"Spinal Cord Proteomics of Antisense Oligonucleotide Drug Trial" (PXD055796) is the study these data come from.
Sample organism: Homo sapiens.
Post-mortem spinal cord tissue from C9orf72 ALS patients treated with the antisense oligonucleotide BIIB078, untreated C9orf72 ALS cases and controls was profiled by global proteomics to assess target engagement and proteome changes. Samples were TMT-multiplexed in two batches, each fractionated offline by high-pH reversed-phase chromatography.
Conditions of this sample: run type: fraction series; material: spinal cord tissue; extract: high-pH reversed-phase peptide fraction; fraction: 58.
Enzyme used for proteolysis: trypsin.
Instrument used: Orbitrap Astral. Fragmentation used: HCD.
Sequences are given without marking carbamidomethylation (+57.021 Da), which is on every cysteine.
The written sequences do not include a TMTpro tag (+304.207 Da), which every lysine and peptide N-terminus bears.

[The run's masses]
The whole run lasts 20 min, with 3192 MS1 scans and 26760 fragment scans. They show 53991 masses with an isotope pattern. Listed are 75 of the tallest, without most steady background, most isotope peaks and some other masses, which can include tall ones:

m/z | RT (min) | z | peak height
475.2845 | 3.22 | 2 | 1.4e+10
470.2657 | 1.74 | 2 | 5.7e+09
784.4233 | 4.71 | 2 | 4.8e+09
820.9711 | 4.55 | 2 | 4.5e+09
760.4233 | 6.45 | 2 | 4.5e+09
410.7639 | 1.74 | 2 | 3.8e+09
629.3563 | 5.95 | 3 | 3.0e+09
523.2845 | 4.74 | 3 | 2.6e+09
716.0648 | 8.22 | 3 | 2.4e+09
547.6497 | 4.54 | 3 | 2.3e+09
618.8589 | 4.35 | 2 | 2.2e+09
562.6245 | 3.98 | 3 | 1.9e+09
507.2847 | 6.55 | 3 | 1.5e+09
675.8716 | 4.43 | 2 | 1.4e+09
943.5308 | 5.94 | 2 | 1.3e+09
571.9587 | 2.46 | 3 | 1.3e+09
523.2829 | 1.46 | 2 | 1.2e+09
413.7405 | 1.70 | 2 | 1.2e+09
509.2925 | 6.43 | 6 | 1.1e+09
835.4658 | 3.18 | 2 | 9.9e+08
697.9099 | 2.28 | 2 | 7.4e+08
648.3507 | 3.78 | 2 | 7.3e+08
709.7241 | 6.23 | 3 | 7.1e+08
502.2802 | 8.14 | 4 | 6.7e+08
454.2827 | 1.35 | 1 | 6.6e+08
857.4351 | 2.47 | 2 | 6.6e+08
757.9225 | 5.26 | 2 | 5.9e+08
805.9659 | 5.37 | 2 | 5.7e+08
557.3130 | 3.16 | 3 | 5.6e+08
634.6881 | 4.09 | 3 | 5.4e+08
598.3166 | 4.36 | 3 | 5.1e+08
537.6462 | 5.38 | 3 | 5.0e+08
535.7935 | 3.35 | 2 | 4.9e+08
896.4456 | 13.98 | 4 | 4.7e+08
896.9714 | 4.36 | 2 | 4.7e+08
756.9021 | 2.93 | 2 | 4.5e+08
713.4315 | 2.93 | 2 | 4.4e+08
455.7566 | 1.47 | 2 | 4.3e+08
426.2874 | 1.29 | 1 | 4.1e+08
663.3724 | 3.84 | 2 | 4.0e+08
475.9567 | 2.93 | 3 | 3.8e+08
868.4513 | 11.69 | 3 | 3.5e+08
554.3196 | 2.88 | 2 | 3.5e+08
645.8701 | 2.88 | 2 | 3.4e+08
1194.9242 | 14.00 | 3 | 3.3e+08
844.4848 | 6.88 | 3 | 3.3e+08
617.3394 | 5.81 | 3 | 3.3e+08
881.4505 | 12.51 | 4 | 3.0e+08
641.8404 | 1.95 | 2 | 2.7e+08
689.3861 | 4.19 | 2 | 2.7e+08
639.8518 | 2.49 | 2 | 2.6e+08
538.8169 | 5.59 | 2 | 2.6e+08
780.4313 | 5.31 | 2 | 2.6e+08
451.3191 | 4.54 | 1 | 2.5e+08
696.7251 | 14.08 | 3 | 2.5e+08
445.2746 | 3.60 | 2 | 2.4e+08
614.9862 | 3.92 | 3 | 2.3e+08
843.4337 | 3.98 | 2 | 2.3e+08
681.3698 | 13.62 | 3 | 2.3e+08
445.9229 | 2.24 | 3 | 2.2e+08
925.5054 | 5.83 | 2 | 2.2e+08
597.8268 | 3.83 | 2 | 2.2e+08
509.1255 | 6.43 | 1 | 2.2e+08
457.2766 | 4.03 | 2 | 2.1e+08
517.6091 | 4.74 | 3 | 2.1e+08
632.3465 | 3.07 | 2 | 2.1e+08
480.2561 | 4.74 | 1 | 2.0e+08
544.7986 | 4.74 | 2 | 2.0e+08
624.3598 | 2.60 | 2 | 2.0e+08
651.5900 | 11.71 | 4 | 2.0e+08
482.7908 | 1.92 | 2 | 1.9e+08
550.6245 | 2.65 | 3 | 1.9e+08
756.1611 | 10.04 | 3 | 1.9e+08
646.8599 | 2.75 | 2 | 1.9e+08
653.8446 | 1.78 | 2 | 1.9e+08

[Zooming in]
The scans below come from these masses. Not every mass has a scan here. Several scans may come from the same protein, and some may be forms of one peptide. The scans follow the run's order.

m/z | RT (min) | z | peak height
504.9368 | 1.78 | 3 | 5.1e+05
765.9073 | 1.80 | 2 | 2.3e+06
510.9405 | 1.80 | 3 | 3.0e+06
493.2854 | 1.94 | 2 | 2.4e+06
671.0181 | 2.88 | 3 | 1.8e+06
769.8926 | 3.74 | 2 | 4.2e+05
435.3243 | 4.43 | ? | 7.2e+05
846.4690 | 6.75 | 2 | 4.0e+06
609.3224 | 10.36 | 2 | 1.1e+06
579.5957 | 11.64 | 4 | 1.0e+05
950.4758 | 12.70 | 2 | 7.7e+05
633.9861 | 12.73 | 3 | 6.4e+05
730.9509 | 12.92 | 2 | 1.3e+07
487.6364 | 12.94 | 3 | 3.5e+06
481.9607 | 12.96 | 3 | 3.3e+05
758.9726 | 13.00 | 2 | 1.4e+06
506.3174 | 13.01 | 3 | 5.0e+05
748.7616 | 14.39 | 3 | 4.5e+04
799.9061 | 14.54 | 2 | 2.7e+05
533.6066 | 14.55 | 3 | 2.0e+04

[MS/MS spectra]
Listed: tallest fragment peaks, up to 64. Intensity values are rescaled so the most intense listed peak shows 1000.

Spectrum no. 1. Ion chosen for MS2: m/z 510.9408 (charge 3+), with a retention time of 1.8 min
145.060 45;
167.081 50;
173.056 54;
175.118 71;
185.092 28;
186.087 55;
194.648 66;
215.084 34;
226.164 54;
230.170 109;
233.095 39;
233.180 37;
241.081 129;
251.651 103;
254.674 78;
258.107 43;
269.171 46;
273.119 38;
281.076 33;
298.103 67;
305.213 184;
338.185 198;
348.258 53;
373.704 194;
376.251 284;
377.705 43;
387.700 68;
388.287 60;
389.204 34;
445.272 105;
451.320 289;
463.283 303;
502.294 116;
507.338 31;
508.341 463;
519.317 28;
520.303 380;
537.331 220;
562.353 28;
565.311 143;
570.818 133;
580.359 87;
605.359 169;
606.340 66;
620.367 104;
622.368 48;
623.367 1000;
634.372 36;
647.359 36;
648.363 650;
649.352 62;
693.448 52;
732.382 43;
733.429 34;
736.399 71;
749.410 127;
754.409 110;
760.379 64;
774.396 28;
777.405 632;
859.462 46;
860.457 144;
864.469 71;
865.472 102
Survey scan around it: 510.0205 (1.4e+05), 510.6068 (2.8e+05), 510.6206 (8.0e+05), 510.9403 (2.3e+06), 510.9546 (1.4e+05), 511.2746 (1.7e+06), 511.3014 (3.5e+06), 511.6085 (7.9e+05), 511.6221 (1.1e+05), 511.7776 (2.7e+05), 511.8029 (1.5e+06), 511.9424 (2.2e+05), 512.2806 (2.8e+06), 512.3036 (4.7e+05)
Annotation:
451.32  y1
226.16  y1²⁺
508.34  y2
254.67  y2²⁺
623.37  y3
754.41  y4
377.71  y4²⁺
376.25  b1
463.28  b2
520.30  b3
648.36  b4
777.41  b5
605.36  y3-H2O
606.34  y3-NH3
736.40  y4-H2O
445.27  b2-H2O
502.29  b3-H2O
760.38  b5-NH3
348.26  a1
620.37  a4
749.41  a5
145.06  internal SG
173.06  internal N[+0.9840]G
186.09  internal GQ
258.11  internal QE
273.12  internal SGQ
305.21  tag ion
Hits:
1. ASGQEMN[+0.9840]GK	near certain
From: Tubulin polymerization-promoting protein family member 3 (TPPP3, Q9BW30)

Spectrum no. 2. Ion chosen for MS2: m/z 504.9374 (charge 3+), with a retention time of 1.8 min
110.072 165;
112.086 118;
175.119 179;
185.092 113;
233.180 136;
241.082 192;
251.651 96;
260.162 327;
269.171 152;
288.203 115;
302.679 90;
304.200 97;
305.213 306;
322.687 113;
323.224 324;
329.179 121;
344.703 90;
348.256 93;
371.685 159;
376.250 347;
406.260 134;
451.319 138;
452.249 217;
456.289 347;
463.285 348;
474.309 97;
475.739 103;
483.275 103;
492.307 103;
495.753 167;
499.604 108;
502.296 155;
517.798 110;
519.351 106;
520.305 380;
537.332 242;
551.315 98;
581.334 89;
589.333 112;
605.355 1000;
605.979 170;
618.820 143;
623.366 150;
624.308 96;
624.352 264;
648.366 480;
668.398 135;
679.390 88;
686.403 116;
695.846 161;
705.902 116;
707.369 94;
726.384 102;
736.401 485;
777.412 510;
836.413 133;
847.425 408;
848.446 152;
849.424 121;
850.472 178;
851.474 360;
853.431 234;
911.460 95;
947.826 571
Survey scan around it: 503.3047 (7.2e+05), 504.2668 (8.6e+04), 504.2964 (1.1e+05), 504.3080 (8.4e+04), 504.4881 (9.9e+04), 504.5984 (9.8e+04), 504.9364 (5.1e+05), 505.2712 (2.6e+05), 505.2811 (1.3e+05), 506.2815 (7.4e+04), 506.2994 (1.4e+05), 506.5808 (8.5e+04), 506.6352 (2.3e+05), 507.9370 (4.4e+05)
Relative to scan 1, this peptide measures about 18.01 Da lighter. Recurring here: that scan's b1, b2, b3, b4, b5 and y1. Shifted by that mass: scan 1's y3 to 605.36, y4 to 736.40.
Annotation:
451.32  y1
605.36  y3
736.40  y4
376.25  b1
463.29  b2
520.31  b3
648.37  b4
777.41  b5
847.43  y5-H2O
502.30  b3-H2O
348.26  a1
492.31  a3
305.21  tag ion
Hits:
1. ASGQEMN[-17.0265]GK	likely
From: Tubulin polymerization-promoting protein family member 3 (TPPP3, Q9BW30), if the peptide is right

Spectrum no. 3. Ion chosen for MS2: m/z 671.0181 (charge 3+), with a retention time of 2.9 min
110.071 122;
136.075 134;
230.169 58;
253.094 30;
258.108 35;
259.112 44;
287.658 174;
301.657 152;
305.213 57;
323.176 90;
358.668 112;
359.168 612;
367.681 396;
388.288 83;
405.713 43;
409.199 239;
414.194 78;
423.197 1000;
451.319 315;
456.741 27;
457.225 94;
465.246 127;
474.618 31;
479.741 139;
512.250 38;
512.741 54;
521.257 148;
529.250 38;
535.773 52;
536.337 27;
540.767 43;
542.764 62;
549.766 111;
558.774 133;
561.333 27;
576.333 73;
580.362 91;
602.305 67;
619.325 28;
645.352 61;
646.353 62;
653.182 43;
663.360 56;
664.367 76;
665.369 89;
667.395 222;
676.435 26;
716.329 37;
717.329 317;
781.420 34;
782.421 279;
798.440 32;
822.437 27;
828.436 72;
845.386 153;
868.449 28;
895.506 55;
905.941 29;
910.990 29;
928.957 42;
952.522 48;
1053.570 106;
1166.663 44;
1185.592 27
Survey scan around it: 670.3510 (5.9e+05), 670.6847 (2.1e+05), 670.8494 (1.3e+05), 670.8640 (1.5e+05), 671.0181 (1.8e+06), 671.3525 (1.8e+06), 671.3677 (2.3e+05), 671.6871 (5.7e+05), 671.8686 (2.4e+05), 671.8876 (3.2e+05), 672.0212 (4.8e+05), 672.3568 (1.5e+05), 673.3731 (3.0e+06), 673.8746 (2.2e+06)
Annotation:
451.32  y1
580.36  y2
667.40  y3
782.42  y4
895.51  y5
952.52  y6
1053.57  y7
1166.66  y8
465.25  b1
602.31  b2
301.66  b2²⁺
717.33  b3
359.17  b3²⁺
845.39  b4
423.20  b4²⁺
479.74  b5²⁺
558.77  b7²⁺
414.19  b4-H2O²⁺
521.26  b6-H2O²⁺
549.77  b7-H2O²⁺
253.09  internal HD
110.07  imm(H)
305.21  tag ion
Hits:
1. CHDQLTGLDSEK	near certain
From: Kinesin-like protein KIF1C (KIF1C, O43896)

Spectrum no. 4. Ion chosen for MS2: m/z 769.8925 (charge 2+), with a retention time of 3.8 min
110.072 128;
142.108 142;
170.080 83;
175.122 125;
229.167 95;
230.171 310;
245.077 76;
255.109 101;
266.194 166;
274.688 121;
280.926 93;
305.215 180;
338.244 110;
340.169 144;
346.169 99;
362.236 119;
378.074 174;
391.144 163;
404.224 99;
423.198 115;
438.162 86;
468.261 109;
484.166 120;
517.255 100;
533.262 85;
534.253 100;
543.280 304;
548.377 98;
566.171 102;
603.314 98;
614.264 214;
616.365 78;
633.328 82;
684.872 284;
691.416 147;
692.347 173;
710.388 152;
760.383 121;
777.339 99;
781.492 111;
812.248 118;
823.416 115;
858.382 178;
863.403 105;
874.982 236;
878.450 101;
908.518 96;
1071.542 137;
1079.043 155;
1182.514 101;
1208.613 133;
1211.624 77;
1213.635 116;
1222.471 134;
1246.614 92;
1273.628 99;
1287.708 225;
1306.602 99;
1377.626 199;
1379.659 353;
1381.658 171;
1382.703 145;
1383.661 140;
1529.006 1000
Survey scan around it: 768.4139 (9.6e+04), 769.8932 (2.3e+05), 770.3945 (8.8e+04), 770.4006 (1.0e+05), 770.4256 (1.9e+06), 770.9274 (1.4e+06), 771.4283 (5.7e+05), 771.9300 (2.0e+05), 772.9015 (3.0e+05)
Annotation:
175.12  y1
404.22  y3
533.26  y4
777.34  y6
691.42  b3
1246.61  b8-NH3
305.22  tag ion
Hits:
1. LLCAEDEQTR	very likely
From: Growth factor receptor-bound protein 10 (GRB10, Q13322)

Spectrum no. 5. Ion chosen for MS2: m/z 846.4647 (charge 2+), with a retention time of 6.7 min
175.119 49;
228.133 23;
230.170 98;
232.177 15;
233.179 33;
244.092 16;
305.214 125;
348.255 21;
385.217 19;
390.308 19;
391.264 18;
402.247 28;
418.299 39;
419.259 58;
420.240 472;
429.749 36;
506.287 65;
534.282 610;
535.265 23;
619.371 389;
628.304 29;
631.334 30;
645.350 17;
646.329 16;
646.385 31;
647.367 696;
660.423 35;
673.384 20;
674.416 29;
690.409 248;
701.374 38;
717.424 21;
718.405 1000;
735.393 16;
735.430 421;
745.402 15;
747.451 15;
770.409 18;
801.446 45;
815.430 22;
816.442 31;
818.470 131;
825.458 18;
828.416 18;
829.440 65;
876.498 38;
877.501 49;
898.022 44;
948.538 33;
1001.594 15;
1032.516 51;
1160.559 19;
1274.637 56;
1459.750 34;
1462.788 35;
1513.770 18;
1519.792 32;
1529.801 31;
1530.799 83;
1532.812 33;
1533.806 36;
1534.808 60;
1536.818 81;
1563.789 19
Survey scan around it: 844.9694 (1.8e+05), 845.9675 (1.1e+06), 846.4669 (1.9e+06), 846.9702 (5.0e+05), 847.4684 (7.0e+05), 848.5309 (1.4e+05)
Annotation: none made
Hits: unidentified

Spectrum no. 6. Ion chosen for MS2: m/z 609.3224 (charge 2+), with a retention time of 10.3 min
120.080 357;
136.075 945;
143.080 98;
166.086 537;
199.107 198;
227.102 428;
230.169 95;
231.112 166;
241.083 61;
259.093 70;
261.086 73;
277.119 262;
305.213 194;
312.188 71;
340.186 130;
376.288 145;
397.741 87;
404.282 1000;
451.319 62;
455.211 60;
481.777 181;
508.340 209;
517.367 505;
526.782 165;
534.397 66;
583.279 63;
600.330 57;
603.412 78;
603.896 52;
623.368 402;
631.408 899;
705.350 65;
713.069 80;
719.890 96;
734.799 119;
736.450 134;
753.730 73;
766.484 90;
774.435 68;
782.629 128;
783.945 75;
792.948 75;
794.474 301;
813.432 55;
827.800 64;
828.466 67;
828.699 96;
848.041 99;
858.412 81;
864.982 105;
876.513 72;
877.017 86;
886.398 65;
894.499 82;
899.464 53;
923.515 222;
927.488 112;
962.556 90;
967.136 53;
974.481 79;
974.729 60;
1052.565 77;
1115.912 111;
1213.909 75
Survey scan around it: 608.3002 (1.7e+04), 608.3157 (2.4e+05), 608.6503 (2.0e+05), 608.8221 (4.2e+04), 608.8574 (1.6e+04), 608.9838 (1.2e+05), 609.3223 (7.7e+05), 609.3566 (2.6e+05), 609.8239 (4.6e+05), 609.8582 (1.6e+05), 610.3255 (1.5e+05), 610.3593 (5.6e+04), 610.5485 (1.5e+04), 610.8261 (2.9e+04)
Annotation:
166.09  y1
404.28  b1
517.37  b2
631.41  b3
794.47  b4
923.52  b5
1052.57  b6
277.12  y2-H2O
376.29  a1
603.41  a3
241.08  internal EE-H2O
259.09  internal EE
120.08  imm(F)
136.08  imm(Y)
305.21  tag ion
Hits:
1. VINYEEF	near certain
From: Tubulin polymerization-promoting protein family member 3 (TPPP3, Q9BW30)

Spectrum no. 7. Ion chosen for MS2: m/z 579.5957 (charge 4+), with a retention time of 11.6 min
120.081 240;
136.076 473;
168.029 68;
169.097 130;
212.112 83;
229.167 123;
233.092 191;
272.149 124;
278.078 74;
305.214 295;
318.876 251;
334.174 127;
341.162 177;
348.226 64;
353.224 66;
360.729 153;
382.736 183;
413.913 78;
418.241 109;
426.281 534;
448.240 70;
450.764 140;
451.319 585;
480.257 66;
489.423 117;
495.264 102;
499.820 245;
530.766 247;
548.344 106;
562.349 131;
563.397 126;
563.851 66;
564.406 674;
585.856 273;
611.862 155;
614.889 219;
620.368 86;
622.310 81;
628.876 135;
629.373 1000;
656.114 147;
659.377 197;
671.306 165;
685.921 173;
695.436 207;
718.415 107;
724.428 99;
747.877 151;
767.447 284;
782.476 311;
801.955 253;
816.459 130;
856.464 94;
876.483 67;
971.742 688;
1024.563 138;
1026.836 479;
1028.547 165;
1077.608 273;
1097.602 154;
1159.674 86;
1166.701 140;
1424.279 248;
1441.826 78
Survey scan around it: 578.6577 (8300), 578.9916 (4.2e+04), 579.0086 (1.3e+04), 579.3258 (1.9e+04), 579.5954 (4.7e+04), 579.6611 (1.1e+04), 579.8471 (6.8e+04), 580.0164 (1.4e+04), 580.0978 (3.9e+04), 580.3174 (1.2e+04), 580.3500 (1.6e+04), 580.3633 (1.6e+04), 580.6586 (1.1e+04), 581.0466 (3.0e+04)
Annotation:
451.32  y1
564.41  y2
695.44  y3
348.23  y3²⁺
782.48  y4
659.38  y9²⁺
426.28  b2²⁺
499.82  b3²⁺
585.86  b5²⁺
629.37  b6²⁺
685.92  b7²⁺
767.45  b8²⁺
876.48  b10²⁺
382.74  y4-H2O²⁺
620.37  b6-H2O²⁺
801.96  b9-H2O²⁺
120.08  imm(F)
136.08  imm(Y)
305.21  tag ion
Hits:
1. KNFATSLYSMIK	near certain
From: Annexin A5 (ANXA5, P08758)

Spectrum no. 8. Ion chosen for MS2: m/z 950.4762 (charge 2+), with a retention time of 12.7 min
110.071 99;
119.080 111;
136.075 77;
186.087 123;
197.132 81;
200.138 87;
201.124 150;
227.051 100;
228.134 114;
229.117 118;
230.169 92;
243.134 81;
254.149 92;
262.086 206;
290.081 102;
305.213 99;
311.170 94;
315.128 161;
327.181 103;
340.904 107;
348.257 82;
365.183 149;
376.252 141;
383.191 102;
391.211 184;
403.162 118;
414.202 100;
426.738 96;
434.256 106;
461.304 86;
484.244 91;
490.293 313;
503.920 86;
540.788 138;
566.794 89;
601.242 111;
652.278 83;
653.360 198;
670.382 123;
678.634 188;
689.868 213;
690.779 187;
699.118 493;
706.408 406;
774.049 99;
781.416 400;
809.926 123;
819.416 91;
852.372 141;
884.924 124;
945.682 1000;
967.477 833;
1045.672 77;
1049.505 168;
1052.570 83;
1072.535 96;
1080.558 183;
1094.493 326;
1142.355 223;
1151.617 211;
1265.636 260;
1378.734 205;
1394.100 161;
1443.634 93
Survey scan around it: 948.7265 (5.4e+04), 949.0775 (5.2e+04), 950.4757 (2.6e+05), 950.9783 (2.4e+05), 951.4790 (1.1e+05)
Annotation:
376.25  b1
490.29  b2
653.36  b3
781.42  b4
967.48  b6
1080.56  b7
1151.62  b8
1265.64  b9
1378.73  b10
243.13  y2-H2O
403.16  y3-H2O
348.26  a1
1052.57  a7
315.13  internal QAD
136.08  imm(Y)
305.21  tag ion
Hits:
1. ANYQADLANITCEI	near certain
From: Kinesin-like protein KIF21A (KIF21A, Q7Z4S6)

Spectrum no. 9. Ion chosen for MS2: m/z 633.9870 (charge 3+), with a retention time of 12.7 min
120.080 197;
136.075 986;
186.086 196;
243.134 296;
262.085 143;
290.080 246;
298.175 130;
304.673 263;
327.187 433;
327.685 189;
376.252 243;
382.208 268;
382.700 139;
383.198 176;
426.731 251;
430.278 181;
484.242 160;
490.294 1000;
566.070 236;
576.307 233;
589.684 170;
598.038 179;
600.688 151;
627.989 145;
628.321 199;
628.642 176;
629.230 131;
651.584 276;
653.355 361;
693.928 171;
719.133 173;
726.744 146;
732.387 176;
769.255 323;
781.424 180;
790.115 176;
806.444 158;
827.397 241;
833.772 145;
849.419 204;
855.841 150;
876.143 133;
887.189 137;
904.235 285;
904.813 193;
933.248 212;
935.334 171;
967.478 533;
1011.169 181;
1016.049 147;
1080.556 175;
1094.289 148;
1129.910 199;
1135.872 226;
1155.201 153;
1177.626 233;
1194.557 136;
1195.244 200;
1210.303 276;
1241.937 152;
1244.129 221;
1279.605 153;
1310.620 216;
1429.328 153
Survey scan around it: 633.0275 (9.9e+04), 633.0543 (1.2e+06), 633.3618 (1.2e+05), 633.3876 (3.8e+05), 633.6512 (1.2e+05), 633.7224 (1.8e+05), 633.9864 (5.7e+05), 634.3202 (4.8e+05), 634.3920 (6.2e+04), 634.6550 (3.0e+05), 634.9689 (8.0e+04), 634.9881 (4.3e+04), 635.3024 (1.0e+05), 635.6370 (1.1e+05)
The same neutral mass as scan 8, in a different charge state and at about the same time. Recurring here: that scan's b1, b2, b3, b4, b6 and b7.
Annotation:
376.25  b1
490.29  b2
653.36  b3
781.42  b4
967.48  b6
1080.56  b7
243.13  y2-H2O
627.99  prec-H2O³⁺
136.08  imm(Y)
628.32  prec-H2O³⁺ iso1
Hits:
1. ANYQADLANITCEI	likely
From: Kinesin-like protein KIF21A (KIF21A, Q7Z4S6), if the peptide is right

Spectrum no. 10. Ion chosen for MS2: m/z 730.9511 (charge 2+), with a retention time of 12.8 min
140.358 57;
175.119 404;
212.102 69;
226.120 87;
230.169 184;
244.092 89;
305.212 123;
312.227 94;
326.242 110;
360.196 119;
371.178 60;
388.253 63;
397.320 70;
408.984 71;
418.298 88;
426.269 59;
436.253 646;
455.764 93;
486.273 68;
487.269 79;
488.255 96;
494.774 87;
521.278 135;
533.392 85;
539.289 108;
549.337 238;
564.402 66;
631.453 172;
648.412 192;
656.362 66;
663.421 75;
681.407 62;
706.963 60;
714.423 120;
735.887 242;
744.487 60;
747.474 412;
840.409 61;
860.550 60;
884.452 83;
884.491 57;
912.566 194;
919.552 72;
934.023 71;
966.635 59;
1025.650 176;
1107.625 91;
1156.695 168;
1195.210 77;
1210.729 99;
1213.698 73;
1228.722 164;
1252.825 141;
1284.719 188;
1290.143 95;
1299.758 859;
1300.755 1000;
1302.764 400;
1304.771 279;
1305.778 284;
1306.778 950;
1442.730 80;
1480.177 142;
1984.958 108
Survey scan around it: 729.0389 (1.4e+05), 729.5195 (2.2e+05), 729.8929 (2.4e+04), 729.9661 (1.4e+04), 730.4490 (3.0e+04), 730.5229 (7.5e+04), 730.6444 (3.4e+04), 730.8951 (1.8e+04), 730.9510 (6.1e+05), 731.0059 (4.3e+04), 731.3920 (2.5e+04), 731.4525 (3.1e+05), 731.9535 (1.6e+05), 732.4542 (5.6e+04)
Annotation:
175.12  y1
360.20  y3
488.26  y4
714.42  y6
912.57  y8
1025.65  y9
436.25  b1
549.34  b2
648.41  b3
747.47  b4
860.55  b5
312.23  internal LVV
326.24  internal VLL
426.27  internal LLQA
305.21  tag ion
Hits:
1. MLVVLLQANR	near certain
From: Annexin A5 (ANXA5, P08758)

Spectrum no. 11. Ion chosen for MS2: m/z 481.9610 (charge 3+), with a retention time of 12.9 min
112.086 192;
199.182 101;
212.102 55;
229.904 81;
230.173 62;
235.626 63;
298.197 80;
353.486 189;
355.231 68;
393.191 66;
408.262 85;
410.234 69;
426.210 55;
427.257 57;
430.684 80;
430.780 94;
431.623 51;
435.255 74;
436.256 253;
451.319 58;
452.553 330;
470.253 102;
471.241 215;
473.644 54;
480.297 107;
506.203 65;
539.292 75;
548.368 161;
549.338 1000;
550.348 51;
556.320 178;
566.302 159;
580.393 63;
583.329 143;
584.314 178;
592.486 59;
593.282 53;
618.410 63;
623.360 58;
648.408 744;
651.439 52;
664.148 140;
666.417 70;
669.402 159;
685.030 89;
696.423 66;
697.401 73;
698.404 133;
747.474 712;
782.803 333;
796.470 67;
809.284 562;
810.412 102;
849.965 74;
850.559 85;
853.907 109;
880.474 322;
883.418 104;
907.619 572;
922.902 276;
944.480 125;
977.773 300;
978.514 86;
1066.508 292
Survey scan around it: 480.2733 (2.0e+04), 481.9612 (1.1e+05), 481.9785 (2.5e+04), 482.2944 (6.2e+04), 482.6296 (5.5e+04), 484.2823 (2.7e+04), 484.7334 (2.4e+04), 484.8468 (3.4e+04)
Annotation:
584.31  y5
697.40  y6
796.47  y7
436.26  b1
549.34  b2
648.41  b3
747.47  b4
408.26  a1
355.23  internal LLQ
112.09  imm(R-NH3)
Hits:
1. MLVVLLQAN[-17.0265]R	toss-up
2. MLVVLLQ[-17.0265]ANR	long shot
Localization is not certain.
From: Annexin A5 (ANXA5, P08758), if the peptide is right

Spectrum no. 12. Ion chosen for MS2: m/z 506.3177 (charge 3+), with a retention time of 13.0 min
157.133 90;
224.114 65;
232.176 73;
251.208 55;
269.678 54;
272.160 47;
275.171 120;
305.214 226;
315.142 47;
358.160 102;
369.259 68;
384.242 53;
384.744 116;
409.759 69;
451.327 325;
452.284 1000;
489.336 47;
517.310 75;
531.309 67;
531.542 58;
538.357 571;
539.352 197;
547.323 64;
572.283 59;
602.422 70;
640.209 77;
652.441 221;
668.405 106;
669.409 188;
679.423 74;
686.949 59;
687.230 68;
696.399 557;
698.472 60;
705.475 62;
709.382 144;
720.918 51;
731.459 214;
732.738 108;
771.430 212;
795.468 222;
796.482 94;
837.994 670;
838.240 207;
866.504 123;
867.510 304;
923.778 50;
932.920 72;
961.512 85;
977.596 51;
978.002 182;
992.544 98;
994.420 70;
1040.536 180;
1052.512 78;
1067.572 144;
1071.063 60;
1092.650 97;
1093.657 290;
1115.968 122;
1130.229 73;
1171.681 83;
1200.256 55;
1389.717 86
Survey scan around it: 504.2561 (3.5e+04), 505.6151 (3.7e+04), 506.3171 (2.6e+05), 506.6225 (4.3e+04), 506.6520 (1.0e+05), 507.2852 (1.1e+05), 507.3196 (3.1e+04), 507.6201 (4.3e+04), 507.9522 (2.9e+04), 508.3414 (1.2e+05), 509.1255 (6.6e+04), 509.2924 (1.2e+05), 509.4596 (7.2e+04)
Annotation:
538.36  y2
269.68  y2²⁺
452.28  b1
696.40  b3
795.47  b4
866.50  b5
668.41  a3
272.16  internal ALS
305.21  tag ion
Hits:
1. FPFVALSK	near certain
From: Alkaline phosphatase, tissue-nonspecific isozyme (ALPL, P05186)

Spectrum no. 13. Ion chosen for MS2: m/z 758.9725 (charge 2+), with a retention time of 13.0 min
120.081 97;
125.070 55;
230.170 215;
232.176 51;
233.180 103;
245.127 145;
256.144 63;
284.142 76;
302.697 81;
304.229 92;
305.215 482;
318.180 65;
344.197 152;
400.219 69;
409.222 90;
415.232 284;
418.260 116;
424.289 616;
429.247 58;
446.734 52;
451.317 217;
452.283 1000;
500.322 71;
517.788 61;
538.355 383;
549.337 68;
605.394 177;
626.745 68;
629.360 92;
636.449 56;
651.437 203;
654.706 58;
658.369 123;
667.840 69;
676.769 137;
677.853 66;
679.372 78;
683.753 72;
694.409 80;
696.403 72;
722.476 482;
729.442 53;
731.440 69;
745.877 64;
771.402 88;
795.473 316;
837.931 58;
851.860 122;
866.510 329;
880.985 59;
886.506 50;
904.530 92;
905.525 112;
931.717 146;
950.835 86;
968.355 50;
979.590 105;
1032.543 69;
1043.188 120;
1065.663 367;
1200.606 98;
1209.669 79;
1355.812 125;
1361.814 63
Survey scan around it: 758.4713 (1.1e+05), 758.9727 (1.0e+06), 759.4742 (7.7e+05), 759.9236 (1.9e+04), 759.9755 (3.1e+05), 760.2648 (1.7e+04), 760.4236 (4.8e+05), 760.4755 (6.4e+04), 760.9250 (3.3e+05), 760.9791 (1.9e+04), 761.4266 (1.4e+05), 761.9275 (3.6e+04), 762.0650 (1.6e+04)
The same neutral mass as scan 12, in a different charge state and at about the same time. Shared peaks include that scan's b1, b3, b4, b5 and y2.
Annotation:
451.32  y1
538.36  y2
651.44  y3
722.48  y4
1065.66  y7
452.28  b1
549.34  b2
696.40  b3
795.47  b4
866.51  b5
979.59  b6
424.29  a1
245.13  internal PF
318.18  internal FVA
344.20  internal PFV
415.23  internal PFVA
120.08  imm(F)
305.22  tag ion
Hits:
1. FPFVALSK	near certain
From: Alkaline phosphatase, tissue-nonspecific isozyme (ALPL, P05186)

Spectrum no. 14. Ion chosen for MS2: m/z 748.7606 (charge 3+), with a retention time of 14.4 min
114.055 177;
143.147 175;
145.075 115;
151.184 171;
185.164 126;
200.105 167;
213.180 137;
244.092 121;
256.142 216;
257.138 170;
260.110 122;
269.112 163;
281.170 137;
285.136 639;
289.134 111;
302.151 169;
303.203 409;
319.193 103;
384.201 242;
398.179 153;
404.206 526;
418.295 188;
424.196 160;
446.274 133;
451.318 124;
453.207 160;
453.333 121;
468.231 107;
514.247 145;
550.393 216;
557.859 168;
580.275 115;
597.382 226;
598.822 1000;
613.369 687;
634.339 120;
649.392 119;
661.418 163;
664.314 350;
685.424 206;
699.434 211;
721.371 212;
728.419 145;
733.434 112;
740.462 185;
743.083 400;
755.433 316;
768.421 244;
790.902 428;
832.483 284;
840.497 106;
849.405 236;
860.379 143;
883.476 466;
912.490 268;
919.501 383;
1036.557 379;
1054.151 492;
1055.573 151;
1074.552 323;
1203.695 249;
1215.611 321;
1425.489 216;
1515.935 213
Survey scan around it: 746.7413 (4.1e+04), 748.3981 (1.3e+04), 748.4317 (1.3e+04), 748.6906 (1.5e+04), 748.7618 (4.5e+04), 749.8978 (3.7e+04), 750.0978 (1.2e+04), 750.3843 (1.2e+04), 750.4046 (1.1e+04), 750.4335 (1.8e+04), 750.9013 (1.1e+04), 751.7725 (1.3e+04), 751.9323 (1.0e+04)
Annotation: none made
Hits: no peptide assigned

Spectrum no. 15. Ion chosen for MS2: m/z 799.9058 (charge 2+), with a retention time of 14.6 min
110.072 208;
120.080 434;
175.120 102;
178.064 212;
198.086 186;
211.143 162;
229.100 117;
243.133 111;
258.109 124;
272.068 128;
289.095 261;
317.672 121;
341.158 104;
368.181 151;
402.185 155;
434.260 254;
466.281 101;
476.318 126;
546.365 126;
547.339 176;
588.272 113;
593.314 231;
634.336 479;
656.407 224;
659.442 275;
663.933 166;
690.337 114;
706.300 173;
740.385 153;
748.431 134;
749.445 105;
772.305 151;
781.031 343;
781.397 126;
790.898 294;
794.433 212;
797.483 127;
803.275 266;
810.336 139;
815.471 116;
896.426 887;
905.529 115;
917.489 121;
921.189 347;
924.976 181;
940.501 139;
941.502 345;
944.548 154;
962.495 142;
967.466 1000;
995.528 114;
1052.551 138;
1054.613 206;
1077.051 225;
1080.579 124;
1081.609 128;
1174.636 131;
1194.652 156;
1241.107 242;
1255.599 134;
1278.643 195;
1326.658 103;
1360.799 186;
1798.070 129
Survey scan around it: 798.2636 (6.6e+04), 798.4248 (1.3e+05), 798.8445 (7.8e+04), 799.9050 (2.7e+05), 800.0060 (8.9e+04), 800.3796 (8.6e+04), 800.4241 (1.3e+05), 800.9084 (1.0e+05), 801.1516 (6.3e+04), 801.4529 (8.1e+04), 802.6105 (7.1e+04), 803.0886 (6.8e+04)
Annotation:
434.26  b1
634.34  b3
781.40  b4
896.43  b5
967.47  b6
790.90  prec-H2O²⁺
120.08  imm(F)
Hits:
1. EEAFDAICQLV	near certain
From: Tubulin polymerization-promoting protein family member 3 (TPPP3, Q9BW30)

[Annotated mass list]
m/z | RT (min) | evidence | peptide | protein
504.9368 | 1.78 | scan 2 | ASGQEMN[-17.0265]GK (uncertain) | TPPP3, if the peptide is right
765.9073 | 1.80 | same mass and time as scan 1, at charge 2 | ASGQEMN[+0.9840]GK | TPPP3
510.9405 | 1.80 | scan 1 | ASGQEMN[+0.9840]GK | TPPP3
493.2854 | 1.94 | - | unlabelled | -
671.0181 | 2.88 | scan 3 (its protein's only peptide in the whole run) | CHDQLTGLDSEK | KIF1C (rests on one peptide)
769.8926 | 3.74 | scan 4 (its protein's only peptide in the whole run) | LLCAEDEQTR | GRB10 (rests on one peptide)
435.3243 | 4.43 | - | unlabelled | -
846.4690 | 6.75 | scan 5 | unlabelled | -
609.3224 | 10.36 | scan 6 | VINYEEF | TPPP3
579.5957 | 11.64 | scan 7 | KNFATSLYSMIK | ANXA5
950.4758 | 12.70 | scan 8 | ANYQADLANITCEI | KIF21A
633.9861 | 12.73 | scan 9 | ANYQADLANITCEI (uncertain) | KIF21A, if the peptide is right
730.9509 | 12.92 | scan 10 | MLVVLLQANR | ANXA5
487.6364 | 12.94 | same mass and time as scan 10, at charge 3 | MLVVLLQANR | ANXA5
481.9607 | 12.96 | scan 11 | MLVVLLQAN[-17.0265]R (only a guess) | ANXA5, if the peptide is right
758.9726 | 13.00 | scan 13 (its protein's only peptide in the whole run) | FPFVALSK | ALPL (rests on one peptide)
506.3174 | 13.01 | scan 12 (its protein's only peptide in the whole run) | FPFVALSK | ALPL (rests on one peptide)
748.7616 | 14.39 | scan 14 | unlabelled | -
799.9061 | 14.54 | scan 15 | EEAFDAICQLV | TPPP3
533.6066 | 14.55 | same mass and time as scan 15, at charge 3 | EEAFDAICQLV | TPPP3

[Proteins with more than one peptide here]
- Scans 1, 6 and 15: 3 peptides of Tubulin polymerization-promoting protein family member 3 (TPPP3, Q9BW30). These scans cover residues 25-33, 69-75 and 93-103 of its 176 residues. Scan 2 may belong here too.
- Scans 7 and 10: 2 peptides of Annexin A5 (ANXA5, P08758). These scans cover residues 152-161 and 290-301 of its 320 residues. Scan 11 may belong here too.